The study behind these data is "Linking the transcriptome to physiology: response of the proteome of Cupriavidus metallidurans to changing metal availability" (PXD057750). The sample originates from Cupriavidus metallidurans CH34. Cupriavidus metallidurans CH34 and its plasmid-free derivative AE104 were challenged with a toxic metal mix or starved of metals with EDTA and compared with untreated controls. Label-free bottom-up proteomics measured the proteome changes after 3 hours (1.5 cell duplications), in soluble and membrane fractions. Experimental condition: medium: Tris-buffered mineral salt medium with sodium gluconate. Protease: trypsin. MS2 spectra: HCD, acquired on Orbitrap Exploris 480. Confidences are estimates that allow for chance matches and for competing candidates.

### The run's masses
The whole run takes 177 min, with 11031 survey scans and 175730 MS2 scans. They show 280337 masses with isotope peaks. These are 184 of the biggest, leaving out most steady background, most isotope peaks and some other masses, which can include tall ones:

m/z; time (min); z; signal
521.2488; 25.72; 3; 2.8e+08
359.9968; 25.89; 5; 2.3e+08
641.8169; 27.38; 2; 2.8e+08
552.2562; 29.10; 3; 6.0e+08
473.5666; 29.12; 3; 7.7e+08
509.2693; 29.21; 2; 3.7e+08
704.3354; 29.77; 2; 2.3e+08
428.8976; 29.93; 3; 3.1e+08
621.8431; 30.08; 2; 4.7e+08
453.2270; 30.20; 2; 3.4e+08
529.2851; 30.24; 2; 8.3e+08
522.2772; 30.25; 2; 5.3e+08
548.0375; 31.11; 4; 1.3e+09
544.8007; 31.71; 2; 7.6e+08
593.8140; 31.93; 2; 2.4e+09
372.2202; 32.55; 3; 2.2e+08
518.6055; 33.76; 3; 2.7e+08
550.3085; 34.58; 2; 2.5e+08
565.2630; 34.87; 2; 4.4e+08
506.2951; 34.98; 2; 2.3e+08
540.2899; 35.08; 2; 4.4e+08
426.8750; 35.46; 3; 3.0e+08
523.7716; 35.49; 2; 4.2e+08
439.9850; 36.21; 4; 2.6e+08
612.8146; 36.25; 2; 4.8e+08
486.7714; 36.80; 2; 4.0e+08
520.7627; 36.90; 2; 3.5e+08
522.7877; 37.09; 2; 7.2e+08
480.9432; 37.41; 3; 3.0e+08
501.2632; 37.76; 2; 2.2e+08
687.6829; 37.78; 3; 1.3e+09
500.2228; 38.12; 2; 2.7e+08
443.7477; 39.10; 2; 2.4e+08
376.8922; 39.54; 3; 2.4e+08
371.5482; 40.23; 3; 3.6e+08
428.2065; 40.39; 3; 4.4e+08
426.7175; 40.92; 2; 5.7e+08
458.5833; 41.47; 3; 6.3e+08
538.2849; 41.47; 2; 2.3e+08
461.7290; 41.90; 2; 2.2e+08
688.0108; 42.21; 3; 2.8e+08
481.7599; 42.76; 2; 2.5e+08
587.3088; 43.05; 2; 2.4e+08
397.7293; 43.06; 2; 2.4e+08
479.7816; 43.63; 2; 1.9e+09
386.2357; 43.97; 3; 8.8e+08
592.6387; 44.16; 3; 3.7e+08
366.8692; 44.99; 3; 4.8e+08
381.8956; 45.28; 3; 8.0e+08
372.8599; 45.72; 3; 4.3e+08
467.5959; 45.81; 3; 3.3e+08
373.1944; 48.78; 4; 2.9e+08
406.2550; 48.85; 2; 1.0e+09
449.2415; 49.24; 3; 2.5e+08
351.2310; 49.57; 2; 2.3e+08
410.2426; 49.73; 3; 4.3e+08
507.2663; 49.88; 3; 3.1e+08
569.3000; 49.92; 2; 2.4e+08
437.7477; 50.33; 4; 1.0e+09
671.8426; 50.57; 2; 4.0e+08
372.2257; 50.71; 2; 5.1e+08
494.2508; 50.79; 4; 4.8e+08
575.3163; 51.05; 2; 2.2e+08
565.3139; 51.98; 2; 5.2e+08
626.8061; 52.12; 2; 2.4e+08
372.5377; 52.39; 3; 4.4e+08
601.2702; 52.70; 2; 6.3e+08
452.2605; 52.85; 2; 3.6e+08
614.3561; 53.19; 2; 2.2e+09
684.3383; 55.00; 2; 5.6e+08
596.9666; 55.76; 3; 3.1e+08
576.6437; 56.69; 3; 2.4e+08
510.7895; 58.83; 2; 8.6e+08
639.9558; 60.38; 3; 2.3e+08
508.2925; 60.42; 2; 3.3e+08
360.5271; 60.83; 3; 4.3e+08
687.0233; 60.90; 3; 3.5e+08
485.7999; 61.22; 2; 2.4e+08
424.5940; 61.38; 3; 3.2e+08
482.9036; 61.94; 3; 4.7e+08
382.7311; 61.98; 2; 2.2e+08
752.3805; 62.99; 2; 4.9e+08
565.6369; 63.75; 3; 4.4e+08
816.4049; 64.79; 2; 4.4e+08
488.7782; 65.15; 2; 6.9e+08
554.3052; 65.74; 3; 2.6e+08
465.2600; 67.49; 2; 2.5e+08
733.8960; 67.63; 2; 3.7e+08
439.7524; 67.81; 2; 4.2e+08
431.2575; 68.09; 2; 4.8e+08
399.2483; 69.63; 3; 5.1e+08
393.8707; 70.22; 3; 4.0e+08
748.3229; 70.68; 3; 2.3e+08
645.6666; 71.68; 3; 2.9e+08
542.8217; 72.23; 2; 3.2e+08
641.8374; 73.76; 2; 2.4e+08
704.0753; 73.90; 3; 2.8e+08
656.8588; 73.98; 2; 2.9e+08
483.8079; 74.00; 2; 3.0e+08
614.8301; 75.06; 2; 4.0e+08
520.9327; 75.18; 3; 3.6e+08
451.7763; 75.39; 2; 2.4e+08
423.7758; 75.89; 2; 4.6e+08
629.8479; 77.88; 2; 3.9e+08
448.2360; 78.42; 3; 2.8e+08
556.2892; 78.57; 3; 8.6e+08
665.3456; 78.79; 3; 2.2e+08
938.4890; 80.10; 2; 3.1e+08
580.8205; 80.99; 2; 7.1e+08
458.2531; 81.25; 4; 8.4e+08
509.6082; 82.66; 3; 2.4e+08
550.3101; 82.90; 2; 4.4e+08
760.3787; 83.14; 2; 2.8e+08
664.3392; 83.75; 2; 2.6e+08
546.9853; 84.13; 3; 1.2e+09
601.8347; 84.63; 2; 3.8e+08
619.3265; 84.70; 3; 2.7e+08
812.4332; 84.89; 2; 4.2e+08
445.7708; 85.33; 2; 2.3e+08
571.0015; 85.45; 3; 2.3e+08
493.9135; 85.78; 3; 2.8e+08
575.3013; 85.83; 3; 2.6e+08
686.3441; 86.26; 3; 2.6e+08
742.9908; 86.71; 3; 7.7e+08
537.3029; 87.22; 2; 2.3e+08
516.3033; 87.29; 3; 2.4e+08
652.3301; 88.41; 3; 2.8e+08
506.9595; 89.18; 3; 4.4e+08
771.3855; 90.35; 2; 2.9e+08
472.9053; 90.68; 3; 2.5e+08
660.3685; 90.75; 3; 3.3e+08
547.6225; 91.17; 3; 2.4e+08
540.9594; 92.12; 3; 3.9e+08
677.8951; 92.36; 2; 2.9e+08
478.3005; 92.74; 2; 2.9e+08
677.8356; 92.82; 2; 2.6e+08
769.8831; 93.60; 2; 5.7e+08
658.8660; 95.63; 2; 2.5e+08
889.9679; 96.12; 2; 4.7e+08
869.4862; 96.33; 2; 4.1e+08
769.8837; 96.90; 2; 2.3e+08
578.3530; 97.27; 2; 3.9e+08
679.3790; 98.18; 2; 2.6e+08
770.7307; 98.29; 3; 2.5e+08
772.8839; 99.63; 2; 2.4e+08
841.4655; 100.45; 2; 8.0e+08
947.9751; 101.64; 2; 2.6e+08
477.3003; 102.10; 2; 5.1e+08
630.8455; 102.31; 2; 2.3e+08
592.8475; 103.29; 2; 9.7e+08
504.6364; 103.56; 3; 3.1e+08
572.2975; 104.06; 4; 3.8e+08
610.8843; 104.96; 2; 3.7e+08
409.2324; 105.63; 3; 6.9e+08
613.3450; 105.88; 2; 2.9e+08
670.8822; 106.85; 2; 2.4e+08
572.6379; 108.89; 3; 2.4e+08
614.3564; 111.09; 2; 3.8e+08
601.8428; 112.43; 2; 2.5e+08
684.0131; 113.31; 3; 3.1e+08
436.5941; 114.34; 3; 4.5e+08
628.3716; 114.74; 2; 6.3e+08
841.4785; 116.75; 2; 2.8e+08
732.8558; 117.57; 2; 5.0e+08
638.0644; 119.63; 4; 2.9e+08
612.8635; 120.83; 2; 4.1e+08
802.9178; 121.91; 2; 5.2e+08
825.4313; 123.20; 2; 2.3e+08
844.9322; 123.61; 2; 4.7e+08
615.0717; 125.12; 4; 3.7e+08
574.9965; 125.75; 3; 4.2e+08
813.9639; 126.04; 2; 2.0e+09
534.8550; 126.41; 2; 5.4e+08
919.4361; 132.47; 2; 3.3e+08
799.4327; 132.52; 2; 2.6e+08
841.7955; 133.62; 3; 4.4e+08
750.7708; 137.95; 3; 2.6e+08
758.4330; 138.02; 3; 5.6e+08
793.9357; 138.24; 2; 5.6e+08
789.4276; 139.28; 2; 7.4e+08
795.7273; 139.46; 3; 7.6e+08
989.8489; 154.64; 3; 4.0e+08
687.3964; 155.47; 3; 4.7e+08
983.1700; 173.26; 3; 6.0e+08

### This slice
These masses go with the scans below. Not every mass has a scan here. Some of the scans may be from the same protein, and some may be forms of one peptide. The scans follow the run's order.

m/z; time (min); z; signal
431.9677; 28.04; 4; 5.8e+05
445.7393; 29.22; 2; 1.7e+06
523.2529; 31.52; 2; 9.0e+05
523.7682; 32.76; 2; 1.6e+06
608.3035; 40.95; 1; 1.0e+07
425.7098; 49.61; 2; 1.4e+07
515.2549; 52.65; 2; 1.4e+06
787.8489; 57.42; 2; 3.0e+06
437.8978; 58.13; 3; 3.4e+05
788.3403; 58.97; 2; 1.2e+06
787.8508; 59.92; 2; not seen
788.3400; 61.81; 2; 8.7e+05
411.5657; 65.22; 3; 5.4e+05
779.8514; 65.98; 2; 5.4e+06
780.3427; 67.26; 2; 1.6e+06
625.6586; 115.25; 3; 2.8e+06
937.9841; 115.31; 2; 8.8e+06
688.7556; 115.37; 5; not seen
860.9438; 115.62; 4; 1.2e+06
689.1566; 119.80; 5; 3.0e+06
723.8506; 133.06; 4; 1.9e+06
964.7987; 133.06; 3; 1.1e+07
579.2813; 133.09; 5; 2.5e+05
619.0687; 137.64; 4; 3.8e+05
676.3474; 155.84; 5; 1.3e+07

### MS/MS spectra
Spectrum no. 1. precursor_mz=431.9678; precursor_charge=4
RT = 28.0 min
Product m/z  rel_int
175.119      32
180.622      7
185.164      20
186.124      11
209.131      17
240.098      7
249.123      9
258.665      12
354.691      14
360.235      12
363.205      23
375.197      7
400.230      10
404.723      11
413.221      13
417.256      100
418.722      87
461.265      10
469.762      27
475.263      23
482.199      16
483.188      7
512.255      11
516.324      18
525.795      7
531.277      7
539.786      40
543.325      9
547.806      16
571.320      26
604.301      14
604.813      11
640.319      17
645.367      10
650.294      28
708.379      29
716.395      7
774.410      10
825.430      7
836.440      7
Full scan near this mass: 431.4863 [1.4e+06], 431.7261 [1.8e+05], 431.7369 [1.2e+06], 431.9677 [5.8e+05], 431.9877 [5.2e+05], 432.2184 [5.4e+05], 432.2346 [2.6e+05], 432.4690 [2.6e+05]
Peaks accounted for:
  175.119 y1
  240.098 b2-NH3
  375.197 y3
  413.221 y6++
  469.762 y7++
  482.199 b4-H2O
  483.188 b4-NH3
  512.255 y4
  547.806 y9++
  604.813 y10-NH3++
  640.319 y5
  825.430 y6
What it could be:
* QQQDMGVLK(+57.02)QHAER: good
From: Diadenosine tetraphosphate (Ap4A) hydrolase and other HIT family hydrolases (Rmet_0211, Q1LRX9)

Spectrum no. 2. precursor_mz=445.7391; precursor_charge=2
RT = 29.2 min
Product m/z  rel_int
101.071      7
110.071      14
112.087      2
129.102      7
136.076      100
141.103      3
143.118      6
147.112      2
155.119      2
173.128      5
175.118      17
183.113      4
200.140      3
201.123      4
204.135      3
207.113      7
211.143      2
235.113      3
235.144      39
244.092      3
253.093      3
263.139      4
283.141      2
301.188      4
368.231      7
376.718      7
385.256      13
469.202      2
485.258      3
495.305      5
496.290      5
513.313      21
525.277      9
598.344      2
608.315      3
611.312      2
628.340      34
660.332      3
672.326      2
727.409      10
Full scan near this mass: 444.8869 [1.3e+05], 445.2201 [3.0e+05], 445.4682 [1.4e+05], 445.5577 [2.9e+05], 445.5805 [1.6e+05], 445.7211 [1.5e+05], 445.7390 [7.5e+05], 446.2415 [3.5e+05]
Peaks accounted for:
  101.071 imm Q
  112.087 imm R-NH3
  136.076 imm Y
  175.118 y1
  211.143 int. PL
  235.144 a2
  244.092 int. DQ
  263.139 b2
  368.231 y3-NH3
  385.256 y3
  495.305 y4-H2O
  496.290 y4-NH3
  513.313 y4
  611.312 y5-NH3
  628.340 y5
  727.409 y6
What it could be:
* YVDQPLR: firm
From: Diadenosine tetraphosphate (Ap4A) hydrolase and other HIT family hydrolases (Rmet_0211, Q1LRX9)

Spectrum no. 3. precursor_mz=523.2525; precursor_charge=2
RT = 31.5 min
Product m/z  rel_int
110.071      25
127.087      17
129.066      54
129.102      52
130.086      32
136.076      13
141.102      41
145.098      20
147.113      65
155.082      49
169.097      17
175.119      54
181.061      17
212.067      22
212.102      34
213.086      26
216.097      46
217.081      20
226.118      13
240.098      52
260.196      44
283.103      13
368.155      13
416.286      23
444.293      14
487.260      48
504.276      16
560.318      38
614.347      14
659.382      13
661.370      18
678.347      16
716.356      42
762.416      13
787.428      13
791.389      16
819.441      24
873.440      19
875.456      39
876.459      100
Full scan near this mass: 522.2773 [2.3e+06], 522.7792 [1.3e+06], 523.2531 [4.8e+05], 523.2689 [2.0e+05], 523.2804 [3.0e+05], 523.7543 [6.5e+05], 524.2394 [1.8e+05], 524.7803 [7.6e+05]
Peaks accounted for:
  129.102 y1-H2O
  130.086 y1-NH3
  147.113 y1
  212.102 a2
  240.098 b2
  260.196 y2
  368.155 b3
  416.286 y4
  614.347 y6-CH4SO
  678.347 y6
What it could be:
* (-17.03)-QQQDM(+15.99)GVLK: firm
From: Diadenosine tetraphosphate (Ap4A) hydrolase and other HIT family hydrolases (Rmet_0211, Q1LRX9)

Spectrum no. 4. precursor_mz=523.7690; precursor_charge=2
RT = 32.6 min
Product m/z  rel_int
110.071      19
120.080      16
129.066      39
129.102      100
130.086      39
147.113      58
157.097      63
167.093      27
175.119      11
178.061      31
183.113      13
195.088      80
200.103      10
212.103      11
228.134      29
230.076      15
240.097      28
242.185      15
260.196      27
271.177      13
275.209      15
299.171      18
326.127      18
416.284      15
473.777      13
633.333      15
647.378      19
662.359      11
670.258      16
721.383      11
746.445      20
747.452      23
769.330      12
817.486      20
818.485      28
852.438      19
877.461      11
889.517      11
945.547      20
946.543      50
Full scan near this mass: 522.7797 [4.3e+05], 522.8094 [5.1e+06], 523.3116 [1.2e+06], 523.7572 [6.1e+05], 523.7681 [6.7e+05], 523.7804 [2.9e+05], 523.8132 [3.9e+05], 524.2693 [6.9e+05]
Relative to scan 3, the neutral mass is about 1.03 Da heavier. The peaks in common include scan 3's y1, y2 and y4.
Peaks accounted for:
  129.102 y1-H2O
  130.086 y1-NH3
  147.113 y1
  240.097 b2-NH3
  242.185 y2-H2O
  260.196 y2
  416.284 y4
  662.359 y6
  670.258 b6-H2O
  769.330 b7-H2O
What it could be:
* QQQDMGVLK: firm
From: Diadenosine tetraphosphate (Ap4A) hydrolase and other HIT family hydrolases (Rmet_0211, Q1LRX9)

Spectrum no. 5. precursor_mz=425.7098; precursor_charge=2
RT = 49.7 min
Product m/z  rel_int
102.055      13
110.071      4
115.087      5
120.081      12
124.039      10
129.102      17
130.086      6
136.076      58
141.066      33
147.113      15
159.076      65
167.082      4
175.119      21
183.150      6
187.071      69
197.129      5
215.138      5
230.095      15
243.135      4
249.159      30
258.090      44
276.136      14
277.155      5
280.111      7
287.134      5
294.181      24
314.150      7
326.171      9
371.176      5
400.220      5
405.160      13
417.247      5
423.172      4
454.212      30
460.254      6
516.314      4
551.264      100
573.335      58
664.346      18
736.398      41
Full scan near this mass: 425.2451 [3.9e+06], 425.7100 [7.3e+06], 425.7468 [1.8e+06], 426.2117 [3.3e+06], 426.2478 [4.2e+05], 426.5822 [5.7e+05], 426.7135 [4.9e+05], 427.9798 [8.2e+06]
Peaks accounted for:
  102.055 imm E
  120.081 imm F
  129.102 y1-H2O
  130.086 y1-NH3
  147.113 y1
  159.076 a2
  187.071 b2
  215.138 int. EL-CO
  230.095 int. PC(+57.02)-CO
  243.135 int. EL
  258.090 int. PC(+57.02)
  276.136 y4++
  277.155 y2-NH3
  294.181 y2
  371.176 int. LPC(+57.02)
  405.160 int. PC(+57.02)F
  454.212 y3
  551.264 y4
  664.346 y5
What it could be:
* GELPC(+57.02)FK: firm
From: Diadenosine tetraphosphate (Ap4A) hydrolase and other HIT family hydrolases (Rmet_0211, Q1LRX9)
Probable co-eluting peptide: IYGVLER (2+, m/z 425.24): y1 175.119, y3 417.247, y4 516.314, y5 573.335, y6 736.398

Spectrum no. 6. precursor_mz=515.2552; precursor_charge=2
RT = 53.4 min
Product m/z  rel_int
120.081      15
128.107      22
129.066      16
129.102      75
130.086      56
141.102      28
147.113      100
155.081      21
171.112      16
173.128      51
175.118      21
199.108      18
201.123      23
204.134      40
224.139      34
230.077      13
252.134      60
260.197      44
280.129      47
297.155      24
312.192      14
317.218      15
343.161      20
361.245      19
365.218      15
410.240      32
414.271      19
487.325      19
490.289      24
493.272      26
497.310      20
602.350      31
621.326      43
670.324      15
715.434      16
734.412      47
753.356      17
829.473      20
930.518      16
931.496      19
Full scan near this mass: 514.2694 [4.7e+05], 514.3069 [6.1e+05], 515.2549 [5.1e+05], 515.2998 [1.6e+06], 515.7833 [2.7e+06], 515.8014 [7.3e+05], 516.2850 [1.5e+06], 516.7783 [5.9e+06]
Peaks accounted for:
  129.102 y1-H2O
  130.086 y1-NH3
  147.113 y1
  260.197 y2
What it could be:
* (-17.03)-QQQDMGVLK: good
From: Diadenosine tetraphosphate (Ap4A) hydrolase and other HIT family hydrolases (Rmet_0211, Q1LRX9)

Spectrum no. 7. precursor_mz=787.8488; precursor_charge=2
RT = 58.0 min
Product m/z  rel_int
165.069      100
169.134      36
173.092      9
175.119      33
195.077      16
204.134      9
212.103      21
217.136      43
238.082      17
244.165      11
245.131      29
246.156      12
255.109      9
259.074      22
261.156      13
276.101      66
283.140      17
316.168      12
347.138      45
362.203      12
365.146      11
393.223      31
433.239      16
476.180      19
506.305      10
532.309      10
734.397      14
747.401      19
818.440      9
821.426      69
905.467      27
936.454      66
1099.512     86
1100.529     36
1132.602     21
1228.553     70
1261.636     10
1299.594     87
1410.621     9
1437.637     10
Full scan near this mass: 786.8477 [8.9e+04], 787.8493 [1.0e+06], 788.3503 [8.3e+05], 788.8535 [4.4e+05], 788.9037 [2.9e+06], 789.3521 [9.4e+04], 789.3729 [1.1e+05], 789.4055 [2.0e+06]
Peaks accounted for:
  175.119 y1
  212.103 b2-CH4SO
  246.156 y2
  259.074 b2-NH3
  276.101 b2
  283.140 b3-CH4SO
  347.138 b3
  393.223 y3
  476.180 b4
  506.305 y4
  734.397 y6
  821.426 y7
  936.454 y8
  1099.512 y9
  1228.553 y10
  1299.594 y11
  1410.621 y12-NH3
What it could be:
* M(+15.99)QAEYDSNNIFAR: firm
From: Diadenosine tetraphosphate (Ap4A) hydrolase and other HIT family hydrolases (Rmet_0211, Q1LRX9)

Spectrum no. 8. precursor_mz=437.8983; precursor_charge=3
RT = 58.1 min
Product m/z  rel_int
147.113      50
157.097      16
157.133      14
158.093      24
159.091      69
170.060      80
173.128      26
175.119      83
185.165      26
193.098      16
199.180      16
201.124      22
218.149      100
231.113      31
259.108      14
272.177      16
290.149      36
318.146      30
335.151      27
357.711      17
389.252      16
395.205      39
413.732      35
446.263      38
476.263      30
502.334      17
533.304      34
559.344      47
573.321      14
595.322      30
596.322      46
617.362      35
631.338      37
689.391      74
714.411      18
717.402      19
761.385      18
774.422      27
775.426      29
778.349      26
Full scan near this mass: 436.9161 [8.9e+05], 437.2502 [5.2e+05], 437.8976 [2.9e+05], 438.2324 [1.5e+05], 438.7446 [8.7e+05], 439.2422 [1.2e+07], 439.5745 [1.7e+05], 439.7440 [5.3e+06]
Peaks accounted for:
  158.093 y1-NH3
  159.091 imm W
  175.119 y1
  272.177 a2
  413.732 y8++
  533.304 y5
  689.391 y7
  761.385 b7-H2O
What it could be:
* WLADHGVSASLR: good
From: Universal stress protein UspA family UspA14 (uspA14, Q1LEP1)

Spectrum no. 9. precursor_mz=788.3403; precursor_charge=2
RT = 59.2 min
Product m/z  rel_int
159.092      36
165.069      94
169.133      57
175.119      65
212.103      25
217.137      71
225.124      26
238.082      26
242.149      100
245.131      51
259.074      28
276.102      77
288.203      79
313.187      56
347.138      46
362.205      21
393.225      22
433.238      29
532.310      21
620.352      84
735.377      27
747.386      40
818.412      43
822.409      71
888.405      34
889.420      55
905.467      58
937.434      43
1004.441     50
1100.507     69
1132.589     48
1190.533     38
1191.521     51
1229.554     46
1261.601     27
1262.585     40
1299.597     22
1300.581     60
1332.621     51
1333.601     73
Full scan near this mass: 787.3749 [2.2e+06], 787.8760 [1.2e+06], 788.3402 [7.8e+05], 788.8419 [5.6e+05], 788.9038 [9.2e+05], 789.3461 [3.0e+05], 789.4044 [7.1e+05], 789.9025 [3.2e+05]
Relative to scan 7, the neutral mass is about 0.98 Da heavier. Recurring here: scan 7's b2, b3, y1 and y3. Moved by the same mass: scan 7's y6 to 735.377, y7 to 822.409, y8 to 937.434, y9 to 1100.507, y10 to 1229.554.
Peaks accounted for:
  175.119 y1
  212.103 b2-CH4SO
  259.074 b2-NH3
  276.102 b2
  347.138 b3
  393.225 y3
  620.352 y5
  735.377 y6
  822.409 y7
  937.434 y8
  1100.507 y9
  1229.554 y10
  1300.581 y11
What it could be:
* M(+15.99)QAEYDSN(+0.98)NIFAR: firm
From: Diadenosine tetraphosphate (Ap4A) hydrolase and other HIT family hydrolases (Rmet_0211, Q1LRX9)

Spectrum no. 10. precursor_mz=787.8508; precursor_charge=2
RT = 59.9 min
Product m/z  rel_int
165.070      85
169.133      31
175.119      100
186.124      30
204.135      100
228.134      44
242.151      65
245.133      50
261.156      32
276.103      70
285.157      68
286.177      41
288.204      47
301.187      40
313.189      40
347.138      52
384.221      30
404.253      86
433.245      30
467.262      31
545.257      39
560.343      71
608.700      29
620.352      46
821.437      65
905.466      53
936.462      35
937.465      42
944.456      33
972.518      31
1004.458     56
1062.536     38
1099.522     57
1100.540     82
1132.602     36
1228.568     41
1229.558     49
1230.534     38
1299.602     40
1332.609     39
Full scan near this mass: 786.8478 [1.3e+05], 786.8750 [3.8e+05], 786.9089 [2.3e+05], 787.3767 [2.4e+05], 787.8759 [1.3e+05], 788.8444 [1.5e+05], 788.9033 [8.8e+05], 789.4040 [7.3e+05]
The same precursor as scan 7, but 2 min later. The peaks in common include scan 7's b2, b3, y1, y7, y8, y9, y10 and y11.
Peaks accounted for:
  175.119 y1
  276.103 b2
  347.138 b3
  620.352 y5
  821.437 y7
  936.462 y8
  1099.522 y9
  1228.568 y10
  1299.602 y11
What it could be:
* M(+15.99)QAEYDSNNIFAR: firm
From: Diadenosine tetraphosphate (Ap4A) hydrolase and other HIT family hydrolases (Rmet_0211, Q1LRX9)

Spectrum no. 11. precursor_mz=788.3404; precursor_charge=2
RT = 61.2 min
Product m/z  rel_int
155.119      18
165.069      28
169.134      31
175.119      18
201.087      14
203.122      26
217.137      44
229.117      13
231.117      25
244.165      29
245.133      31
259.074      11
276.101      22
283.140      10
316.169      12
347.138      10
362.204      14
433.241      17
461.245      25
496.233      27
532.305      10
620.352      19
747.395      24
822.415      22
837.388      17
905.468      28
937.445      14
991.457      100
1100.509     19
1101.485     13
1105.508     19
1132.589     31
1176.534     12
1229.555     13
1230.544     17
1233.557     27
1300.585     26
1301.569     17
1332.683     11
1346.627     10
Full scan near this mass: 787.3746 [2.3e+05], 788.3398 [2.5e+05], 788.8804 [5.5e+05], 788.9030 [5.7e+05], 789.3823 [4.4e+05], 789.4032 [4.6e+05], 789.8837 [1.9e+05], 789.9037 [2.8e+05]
Same precursor as scan 9, but 2 min later. Shared peaks include that scan's b3, y1, y5, y7, y8, y9, y10 and y11.
Peaks accounted for:
  175.119 y1
  259.074 b2-NH3
  276.101 b2
  283.140 b3-CH4SO
  347.138 b3
  620.352 y5
  822.415 y7
  937.445 y8
  1100.509 y9
  1229.555 y10
  1300.585 y11
What it could be:
* M(+15.99)QAEYDSN(+0.98)NIFAR: good
From: Diadenosine tetraphosphate (Ap4A) hydrolase and other HIT family hydrolases (Rmet_0211, Q1LRX9)

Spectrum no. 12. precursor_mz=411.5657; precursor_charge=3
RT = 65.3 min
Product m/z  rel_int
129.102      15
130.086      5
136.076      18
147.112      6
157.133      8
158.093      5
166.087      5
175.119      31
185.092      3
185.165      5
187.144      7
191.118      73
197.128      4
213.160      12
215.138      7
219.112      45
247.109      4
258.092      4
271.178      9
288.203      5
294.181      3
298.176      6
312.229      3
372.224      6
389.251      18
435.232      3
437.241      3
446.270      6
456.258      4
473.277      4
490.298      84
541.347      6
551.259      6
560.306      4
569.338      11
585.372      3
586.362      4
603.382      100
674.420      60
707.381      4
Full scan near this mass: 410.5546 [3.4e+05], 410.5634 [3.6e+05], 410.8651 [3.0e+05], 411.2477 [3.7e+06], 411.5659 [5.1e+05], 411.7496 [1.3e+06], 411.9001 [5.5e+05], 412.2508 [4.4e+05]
Relative to scan 5, this peptide measures about 382.27 Da heavier. Shared peaks include scan 5's y1, y2 and y4. Moved by the same mass: scan 5's b2 to 569.338 (b5 here).
Peaks accounted for:
  129.102 y1-H2O
  130.086 y1-NH3
  147.112 y1
  294.181 y2
  541.347 a5
  551.259 y4
  560.306 y9++
  569.338 b5
What it could be:
* ILRGELPC(+57.02)FK: good
From: Diadenosine tetraphosphate (Ap4A) hydrolase and other HIT family hydrolases (Rmet_0211, Q1LRX9)
Probable co-eluting peptide: FAITTLR (2+, m/z 411.25): y1 175.119, b2 219.112, y2 288.203, y3 389.251, y4 490.298, y5 603.382, y6 674.420

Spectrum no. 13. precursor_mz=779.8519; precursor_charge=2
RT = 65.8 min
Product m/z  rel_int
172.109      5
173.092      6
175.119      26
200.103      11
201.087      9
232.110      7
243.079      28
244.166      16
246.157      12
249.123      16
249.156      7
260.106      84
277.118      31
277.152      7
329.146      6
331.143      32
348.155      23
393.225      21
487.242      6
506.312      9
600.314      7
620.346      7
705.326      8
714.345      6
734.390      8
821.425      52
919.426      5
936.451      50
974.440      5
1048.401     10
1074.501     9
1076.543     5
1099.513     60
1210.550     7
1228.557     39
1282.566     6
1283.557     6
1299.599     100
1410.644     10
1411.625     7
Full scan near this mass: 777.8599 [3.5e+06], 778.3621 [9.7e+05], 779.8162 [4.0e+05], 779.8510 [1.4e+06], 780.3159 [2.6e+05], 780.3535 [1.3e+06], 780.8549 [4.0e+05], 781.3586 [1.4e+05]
Compared with scan 7, the neutral mass is about 15.99 Da lighter. The peaks in common include scan 7's y3, y4, y6, y7, y8, y9, y10 and y11. Moved by the same mass: that scan's b2 to 260.106, b3 to 331.143.
Peaks accounted for:
  172.109 int. QA-CO
  173.092 int. AE-CO
  175.119 y1
  200.103 int. QA
  201.087 int. AE
  232.110 a2
  243.079 b2-NH3
  246.157 y2
  260.106 b2
  329.146 int. QAE
  331.143 b3
  393.225 y3
  506.312 y4
  620.346 y5
  705.326 y12-H2O++
  734.390 y6
  821.425 y7
  919.426 y8-NH3
  936.451 y8
  1099.513 y9
  1210.550 y10-H2O
  1228.557 y10
  1282.566 y11-NH3
  1299.599 y11
  1410.644 y12-NH3
What it could be:
* MQAEYDSNNIFAR: firm
From: Diadenosine tetraphosphate (Ap4A) hydrolase and other HIT family hydrolases (Rmet_0211, Q1LRX9)

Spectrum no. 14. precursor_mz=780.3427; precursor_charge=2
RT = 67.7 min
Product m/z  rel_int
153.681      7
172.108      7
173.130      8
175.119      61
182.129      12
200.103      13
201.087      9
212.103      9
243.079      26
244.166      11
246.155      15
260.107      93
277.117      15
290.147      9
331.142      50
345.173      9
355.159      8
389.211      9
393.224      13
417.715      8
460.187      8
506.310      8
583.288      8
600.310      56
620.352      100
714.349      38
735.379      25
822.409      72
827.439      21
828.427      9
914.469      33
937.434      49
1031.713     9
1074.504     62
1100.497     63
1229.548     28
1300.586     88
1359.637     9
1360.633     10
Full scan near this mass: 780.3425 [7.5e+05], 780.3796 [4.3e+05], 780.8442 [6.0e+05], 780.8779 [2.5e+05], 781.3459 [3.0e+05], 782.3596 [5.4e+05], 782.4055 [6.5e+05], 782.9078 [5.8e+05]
Against scan 13, this peptide measures about 0.98 Da heavier. Shared peaks include that scan's b2, b3, y1, y2, y3, y4 and y5. Shifted by that mass: that scan's y6 to 735.379, y7 to 822.409, y8 to 937.434, y9 to 1100.497, y10 to 1229.548.
Peaks accounted for:
  172.108 int. QA-CO
  175.119 y1
  200.103 int. QA
  201.087 int. AE
  243.079 b2-NH3
  246.155 y2
  260.107 b2
  331.142 b3
  393.224 y3
  460.187 b4
  506.310 y4
  620.352 y5
  735.379 y6
  822.409 y7
  937.434 y8
  1100.497 y9
  1229.548 y10
  1300.586 y11
What it could be:
* MQAEYDSN(+0.98)NIFAR: good
From: Diadenosine tetraphosphate (Ap4A) hydrolase and other HIT family hydrolases (Rmet_0211, Q1LRX9)

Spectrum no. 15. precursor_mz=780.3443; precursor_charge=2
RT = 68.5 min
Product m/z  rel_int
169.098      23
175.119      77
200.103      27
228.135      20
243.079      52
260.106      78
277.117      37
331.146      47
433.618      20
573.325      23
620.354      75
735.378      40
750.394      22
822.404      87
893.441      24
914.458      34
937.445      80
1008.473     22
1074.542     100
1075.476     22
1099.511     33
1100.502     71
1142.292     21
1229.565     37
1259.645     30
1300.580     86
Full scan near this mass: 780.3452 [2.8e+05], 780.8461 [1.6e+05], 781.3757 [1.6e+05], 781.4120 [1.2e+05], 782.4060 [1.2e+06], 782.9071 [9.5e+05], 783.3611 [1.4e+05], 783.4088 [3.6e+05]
Same precursor as scan 14. Recurring here: that scan's b3, y1, y5, y6, y7, y8, y9 and y11.
Peaks accounted for:
  175.119 y1
  200.103 int. QA
  228.135 int. NI
  243.079 b2-NH3
  260.106 b2
  331.146 b3
  620.354 y5
  735.378 y6
  822.404 y7
  937.445 y8
  1100.502 y9
  1300.580 y11
What it could be:
* MQAEYDSN(+0.98)NIFAR: good
From: Diadenosine tetraphosphate (Ap4A) hydrolase and other HIT family hydrolases (Rmet_0211, Q1LRX9)

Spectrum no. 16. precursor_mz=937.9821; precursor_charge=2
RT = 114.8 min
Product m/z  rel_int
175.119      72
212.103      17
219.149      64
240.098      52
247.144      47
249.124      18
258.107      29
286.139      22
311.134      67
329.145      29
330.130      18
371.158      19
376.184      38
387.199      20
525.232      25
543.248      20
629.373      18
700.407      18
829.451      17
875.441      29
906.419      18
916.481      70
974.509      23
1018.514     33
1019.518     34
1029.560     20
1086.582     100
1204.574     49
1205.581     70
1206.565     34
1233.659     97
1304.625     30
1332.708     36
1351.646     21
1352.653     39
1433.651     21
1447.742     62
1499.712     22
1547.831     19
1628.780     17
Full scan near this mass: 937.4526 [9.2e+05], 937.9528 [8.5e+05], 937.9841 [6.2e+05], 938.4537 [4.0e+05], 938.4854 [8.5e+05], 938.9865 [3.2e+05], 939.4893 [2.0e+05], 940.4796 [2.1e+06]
Peaks accounted for:
  175.119 y1
  240.098 b2-H2O
  258.107 b2
  286.139 int. AVD
  311.134 b3-H2O
  329.145 b3
  525.232 b5-H2O
  543.248 b5
  629.373 y7
  700.407 y8
  829.451 y9
  916.481 y10
  1029.560 y11
  1086.582 y12
  1233.659 y13
  1332.708 y14
  1447.742 y15
  1499.712 b16-NH3
What it could be:
* EQAVDVFGLSEAGAAAAIR: firm
From: Diadenosine tetraphosphate (Ap4A) hydrolase and other HIT family hydrolases (Rmet_0211, Q1LRX9)
Probable co-eluting peptide: FVEFFGEGTASLTTPDR (2+, m/z 937.45): b2 247.144, b3 376.184, y3 387.199, y10 1018.514, y12 1204.574, y13 1351.646

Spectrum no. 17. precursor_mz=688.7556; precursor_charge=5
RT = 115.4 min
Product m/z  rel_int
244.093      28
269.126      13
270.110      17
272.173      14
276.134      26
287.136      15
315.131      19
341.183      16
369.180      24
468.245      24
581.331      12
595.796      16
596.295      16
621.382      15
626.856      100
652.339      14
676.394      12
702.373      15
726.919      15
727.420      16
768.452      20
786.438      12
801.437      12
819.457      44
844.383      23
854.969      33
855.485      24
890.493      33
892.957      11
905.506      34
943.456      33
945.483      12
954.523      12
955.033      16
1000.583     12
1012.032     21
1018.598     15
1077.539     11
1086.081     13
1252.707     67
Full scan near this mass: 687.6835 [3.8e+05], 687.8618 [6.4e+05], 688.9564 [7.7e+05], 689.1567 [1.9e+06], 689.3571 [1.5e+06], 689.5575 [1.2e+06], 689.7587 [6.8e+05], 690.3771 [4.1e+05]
Peaks accounted for:
  269.126 int. GQT-H2O
  270.110 int. PDG
  272.173 y2
  276.134 int. FQ
  287.136 int. GQT
  369.180 int. PDGV
  468.245 int. PDGVV
  581.331 int. PDGVVI
  621.382 y5
  626.856 y10++
  676.394 y11++
  726.919 y12++
  727.420 y12++ M+1
  768.452 y6
  819.457 y14++
  844.383 b8
  854.969 y15++
  890.493 y16++
  905.506 y7
  943.456 b9
  954.523 y18++
  955.033 y18++ M+1
  1018.598 y8
  1252.707 y10
What it could be:
* EAFQPDGVVISQFNGAAAGQTVPHIHFHIVPR: good
From: Diadenosine tetraphosphate (Ap4A) hydrolase and other HIT family hydrolases (Rmet_0211, Q1LRX9)

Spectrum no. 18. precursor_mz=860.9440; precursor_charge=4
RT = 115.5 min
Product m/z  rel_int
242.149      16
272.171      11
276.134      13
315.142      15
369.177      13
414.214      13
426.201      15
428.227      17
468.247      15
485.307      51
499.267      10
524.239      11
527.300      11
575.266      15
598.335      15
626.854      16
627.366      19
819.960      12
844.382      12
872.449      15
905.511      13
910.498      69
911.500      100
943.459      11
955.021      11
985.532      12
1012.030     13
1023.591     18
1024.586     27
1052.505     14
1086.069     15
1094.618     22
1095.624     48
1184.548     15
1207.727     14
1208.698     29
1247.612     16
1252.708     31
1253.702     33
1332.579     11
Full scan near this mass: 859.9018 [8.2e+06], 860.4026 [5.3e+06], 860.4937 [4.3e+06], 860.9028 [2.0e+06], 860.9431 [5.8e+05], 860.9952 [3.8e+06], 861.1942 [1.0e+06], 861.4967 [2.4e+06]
Peaks accounted for:
  272.171 y2
  626.854 y10++
  819.960 y14++
  844.382 b8
  905.511 y7
  943.459 b9
  955.021 y18++
  1012.030 y19++
  1252.708 y10
  1253.702 y10 M+1
What it could be:
* EAFQPDGVVISQFNGAAAGQ(+0.98)TVPHIHFHIVPR: speculative
* EAFQPDGVVISQFN(+0.98)GAAAGQTVPHIHFHIVPR: speculative
From: Diadenosine tetraphosphate (Ap4A) hydrolase and other HIT family hydrolases (Rmet_0211, Q1LRX9), if the peptide is right

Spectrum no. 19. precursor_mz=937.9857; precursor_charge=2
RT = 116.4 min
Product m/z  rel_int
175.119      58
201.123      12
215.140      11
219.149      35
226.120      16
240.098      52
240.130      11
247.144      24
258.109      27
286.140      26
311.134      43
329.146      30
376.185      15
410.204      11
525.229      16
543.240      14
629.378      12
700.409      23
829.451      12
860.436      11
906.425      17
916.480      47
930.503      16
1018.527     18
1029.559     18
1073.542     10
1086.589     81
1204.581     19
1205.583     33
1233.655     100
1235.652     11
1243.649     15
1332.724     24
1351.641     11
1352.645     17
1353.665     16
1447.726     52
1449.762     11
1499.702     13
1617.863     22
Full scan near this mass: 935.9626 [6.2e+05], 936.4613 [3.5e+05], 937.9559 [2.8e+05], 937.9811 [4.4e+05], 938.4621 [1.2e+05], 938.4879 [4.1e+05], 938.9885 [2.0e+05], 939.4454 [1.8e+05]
The same precursor as scan 16, but 2 min later. Recurring here: scan 16's y7, y8, y9, y10, y11, y12, y13 and y14.
Peaks accounted for:
  175.119 y1
  201.123 int. LS
  219.149 int. VF-CO
  240.098 b2-H2O
  247.144 int. VF
  258.109 b2
  286.140 int. AVD
  311.134 b3-H2O
  329.146 b3
  410.204 b4-H2O
  525.229 b5-H2O
  543.240 b5
  629.378 y7
  700.409 y8
  829.451 y9
  916.480 y10
  1029.559 y11
  1086.589 y12
  1233.655 y13
  1332.724 y14
  1499.702 b16-NH3
  1617.863 y17
What it could be:
* EQAVDVFGLSEAGAAAAIR: firm
From: Diadenosine tetraphosphate (Ap4A) hydrolase and other HIT family hydrolases (Rmet_0211, Q1LRX9)

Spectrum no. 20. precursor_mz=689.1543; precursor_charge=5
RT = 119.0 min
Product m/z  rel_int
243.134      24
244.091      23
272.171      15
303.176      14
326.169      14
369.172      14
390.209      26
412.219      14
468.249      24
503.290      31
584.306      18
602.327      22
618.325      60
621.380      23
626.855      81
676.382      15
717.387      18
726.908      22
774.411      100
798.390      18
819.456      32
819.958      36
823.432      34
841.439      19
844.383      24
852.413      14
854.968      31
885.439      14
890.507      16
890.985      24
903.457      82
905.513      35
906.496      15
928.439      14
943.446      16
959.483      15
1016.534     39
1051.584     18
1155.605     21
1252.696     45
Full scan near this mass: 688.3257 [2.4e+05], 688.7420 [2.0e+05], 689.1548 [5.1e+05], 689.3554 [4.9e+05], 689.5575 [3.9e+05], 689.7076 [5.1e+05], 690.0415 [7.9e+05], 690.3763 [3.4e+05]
Peaks accounted for:
  244.091 int. N(+0.98)GA
  272.171 y2
  369.172 int. PDGV
  621.380 y5
  626.855 y10++
  676.382 y11++
  726.908 y12++
  819.456 y14++
  819.958 y14++ M+1
  844.383 b8
  854.968 y15++
  890.507 y16++
  905.513 y7
  943.446 b9
  1252.696 y10
What it could be:
* EAFQPDGVVISQFN(+0.98)GAAAGQTVPHIHFHIVPR with an M+1 precursor: fair
From: Diadenosine tetraphosphate (Ap4A) hydrolase and other HIT family hydrolases (Rmet_0211, Q1LRX9), if the peptide is right

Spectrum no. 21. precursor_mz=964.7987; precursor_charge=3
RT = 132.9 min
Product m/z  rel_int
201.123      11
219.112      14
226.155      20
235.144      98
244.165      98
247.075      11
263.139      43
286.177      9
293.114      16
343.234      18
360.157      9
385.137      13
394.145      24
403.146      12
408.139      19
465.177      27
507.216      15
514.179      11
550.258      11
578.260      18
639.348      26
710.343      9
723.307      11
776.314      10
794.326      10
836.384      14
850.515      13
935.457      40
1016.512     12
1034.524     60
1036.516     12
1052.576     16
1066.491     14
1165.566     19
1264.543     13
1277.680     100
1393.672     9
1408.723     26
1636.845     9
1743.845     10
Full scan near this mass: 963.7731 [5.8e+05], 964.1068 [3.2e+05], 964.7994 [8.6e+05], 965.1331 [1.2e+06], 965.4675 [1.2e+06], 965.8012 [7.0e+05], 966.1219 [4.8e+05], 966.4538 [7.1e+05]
Peaks accounted for:
  219.112 int. AF
  226.155 y2-H2O
  235.144 a2
  244.165 y2
  247.075 int. MD
  263.139 b2
  286.177 int. TIA
  293.114 int. YE
  343.234 y3
  360.157 int. MDI
  394.145 int. FMD
  403.146 int. DADT
  408.139 int. YED
  465.177 int. AFMD
  507.216 b4
  639.348 y12++
  776.314 b7-H2O
  794.326 b7
  850.515 y8
  1052.576 y10
  1277.680 y12
  1408.723 y13
  1636.845 y15
What it could be:
* VYEDADTIAFMDIMPQSDGHTLVVPK: good
From: Diadenosine tetraphosphate (Ap4A) hydrolase and other HIT family hydrolases (Rmet_0211, Q1LRX9)

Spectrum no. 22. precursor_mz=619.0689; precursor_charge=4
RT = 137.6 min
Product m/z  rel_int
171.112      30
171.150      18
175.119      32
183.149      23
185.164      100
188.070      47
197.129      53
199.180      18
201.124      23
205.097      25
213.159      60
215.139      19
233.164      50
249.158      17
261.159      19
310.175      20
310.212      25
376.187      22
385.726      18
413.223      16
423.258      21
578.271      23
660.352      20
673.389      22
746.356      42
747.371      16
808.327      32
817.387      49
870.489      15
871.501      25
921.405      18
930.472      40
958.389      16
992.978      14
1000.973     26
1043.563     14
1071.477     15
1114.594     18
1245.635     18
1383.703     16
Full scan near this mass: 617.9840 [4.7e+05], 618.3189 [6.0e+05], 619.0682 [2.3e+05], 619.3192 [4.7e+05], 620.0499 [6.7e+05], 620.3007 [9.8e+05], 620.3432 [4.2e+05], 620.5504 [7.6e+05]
Peaks accounted for:
  175.119 y1
  185.164 a2
  213.159 b2
  376.187 int. LFN(+0.98)
  413.223 y3
  746.356 y6
  747.371 y13-NH3++
  817.387 y7
  930.472 y8
  1000.973 y18++
  1043.563 y9
  1114.594 y10
  1245.635 y11
What it could be:
* VILFN(+0.98)GNFGQHMAILAGFEHTR: fair
* VILFNGN(+0.98)FGQHMAILAGFEHTR: speculative
* VILFNGNFGQHMAILAGFEHTR with an M+1 precursor: speculative
From: Undecaprenyl-phosphate 4-deoxy-4-formamido-L-arabinose transferase ((Ara4FN transferase)(Glycosyl transferase, family 2)) (arnC, Q1LEH4)

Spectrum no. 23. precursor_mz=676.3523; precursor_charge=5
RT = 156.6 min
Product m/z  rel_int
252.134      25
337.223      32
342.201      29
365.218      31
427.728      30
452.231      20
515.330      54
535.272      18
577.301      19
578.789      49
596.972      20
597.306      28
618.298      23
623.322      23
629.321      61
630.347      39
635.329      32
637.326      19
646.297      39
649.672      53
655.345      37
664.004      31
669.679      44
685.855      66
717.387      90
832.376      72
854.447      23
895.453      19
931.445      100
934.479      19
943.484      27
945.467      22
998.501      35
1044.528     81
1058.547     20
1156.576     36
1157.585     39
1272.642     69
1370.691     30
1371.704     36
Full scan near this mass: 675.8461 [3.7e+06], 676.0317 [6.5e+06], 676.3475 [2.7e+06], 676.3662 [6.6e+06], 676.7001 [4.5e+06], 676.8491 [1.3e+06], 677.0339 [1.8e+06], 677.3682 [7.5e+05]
Peaks accounted for: no assignments
What it could be: not identified

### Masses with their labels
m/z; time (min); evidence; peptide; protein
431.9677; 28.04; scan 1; QQQDMGVLK(+57.02)QHAER; Diadenosine tetraphosphate (Ap4A) hydrolase and other HIT family hydrolases (Q1LRX9)
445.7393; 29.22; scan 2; YVDQPLR; Diadenosine tetraphosphate (Ap4A) hydrolase and other HIT family hydrolases (Q1LRX9)
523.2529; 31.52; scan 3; (-17.03)-QQQDM(+15.99)GVLK; Diadenosine tetraphosphate (Ap4A) hydrolase and other HIT family hydrolases (Q1LRX9)
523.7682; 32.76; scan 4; QQQDMGVLK; Diadenosine tetraphosphate (Ap4A) hydrolase and other HIT family hydrolases (Q1LRX9)
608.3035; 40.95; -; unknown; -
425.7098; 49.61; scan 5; GELPC(+57.02)FK; Diadenosine tetraphosphate (Ap4A) hydrolase and other HIT family hydrolases (Q1LRX9)
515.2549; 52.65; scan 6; (-17.03)-QQQDMGVLK; Diadenosine tetraphosphate (Ap4A) hydrolase and other HIT family hydrolases (Q1LRX9)
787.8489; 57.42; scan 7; M(+15.99)QAEYDSNNIFAR; Diadenosine tetraphosphate (Ap4A) hydrolase and other HIT family hydrolases (Q1LRX9)
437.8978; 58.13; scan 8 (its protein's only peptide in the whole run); WLADHGVSASLR; uspA14 (rests on one peptide)
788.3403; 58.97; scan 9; M(+15.99)QAEYDSN(+0.98)NIFAR; Diadenosine tetraphosphate (Ap4A) hydrolase and other HIT family hydrolases (Q1LRX9)
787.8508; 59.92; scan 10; M(+15.99)QAEYDSNNIFAR; Diadenosine tetraphosphate (Ap4A) hydrolase and other HIT family hydrolases (Q1LRX9)
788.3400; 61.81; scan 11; M(+15.99)QAEYDSN(+0.98)NIFAR; Diadenosine tetraphosphate (Ap4A) hydrolase and other HIT family hydrolases (Q1LRX9)
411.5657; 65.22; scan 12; ILRGELPC(+57.02)FK; Diadenosine tetraphosphate (Ap4A) hydrolase and other HIT family hydrolases (Q1LRX9)
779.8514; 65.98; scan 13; MQAEYDSNNIFAR; Diadenosine tetraphosphate (Ap4A) hydrolase and other HIT family hydrolases (Q1LRX9)
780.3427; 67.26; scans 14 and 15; MQAEYDSN(+0.98)NIFAR; Diadenosine tetraphosphate (Ap4A) hydrolase and other HIT family hydrolases (Q1LRX9)
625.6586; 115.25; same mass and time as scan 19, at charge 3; EQAVDVFGLSEAGAAAAIR; Diadenosine tetraphosphate (Ap4A) hydrolase and other HIT family hydrolases (Q1LRX9)
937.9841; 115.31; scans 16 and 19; EQAVDVFGLSEAGAAAAIR; Diadenosine tetraphosphate (Ap4A) hydrolase and other HIT family hydrolases (Q1LRX9)
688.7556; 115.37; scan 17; EAFQPDGVVISQFNGAAAGQTVPHIHFHIVPR; Diadenosine tetraphosphate (Ap4A) hydrolase and other HIT family hydrolases (Q1LRX9)
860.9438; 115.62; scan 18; EAFQPDGVVISQFNGAAAGQ(+0.98)TVPHIHFHIVPR (only a guess); Diadenosine tetraphosphate (Ap4A) hydrolase and other HIT family hydrolases (Q1LRX9), if the peptide is right
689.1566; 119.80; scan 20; EAFQPDGVVISQFN(+0.98)GAAAGQTVPHIHFHIVPR with an M+1 precursor (uncertain); Diadenosine tetraphosphate (Ap4A) hydrolase and other HIT family hydrolases (Q1LRX9), if the peptide is right
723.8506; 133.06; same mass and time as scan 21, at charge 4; VYEDADTIAFMDIMPQSDGHTLVVPK; Diadenosine tetraphosphate (Ap4A) hydrolase and other HIT family hydrolases (Q1LRX9)
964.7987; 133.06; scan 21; VYEDADTIAFMDIMPQSDGHTLVVPK; Diadenosine tetraphosphate (Ap4A) hydrolase and other HIT family hydrolases (Q1LRX9)
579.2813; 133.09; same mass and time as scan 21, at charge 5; VYEDADTIAFMDIMPQSDGHTLVVPK; Diadenosine tetraphosphate (Ap4A) hydrolase and other HIT family hydrolases (Q1LRX9)
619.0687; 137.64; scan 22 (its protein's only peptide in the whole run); VILFN(+0.98)GNFGQHMAILAGFEHTR (uncertain); arnC (rests on one peptide)
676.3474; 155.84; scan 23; unknown; -

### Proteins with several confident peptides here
- Scans 1, 2, 3, 4, 5, 6, 7, 9, 10, 11, 12, 13, 14, 15, 16, 17, 19 and 21: 9 peptides of Diadenosine tetraphosphate (Ap4A) hydrolase and other HIT family hydrolases (Rmet_0211, Q1LRX9). These scans cover residues 1-68, 79-117 and 122-135 of its 145 residues. Scans 18 and 20 may belong here too.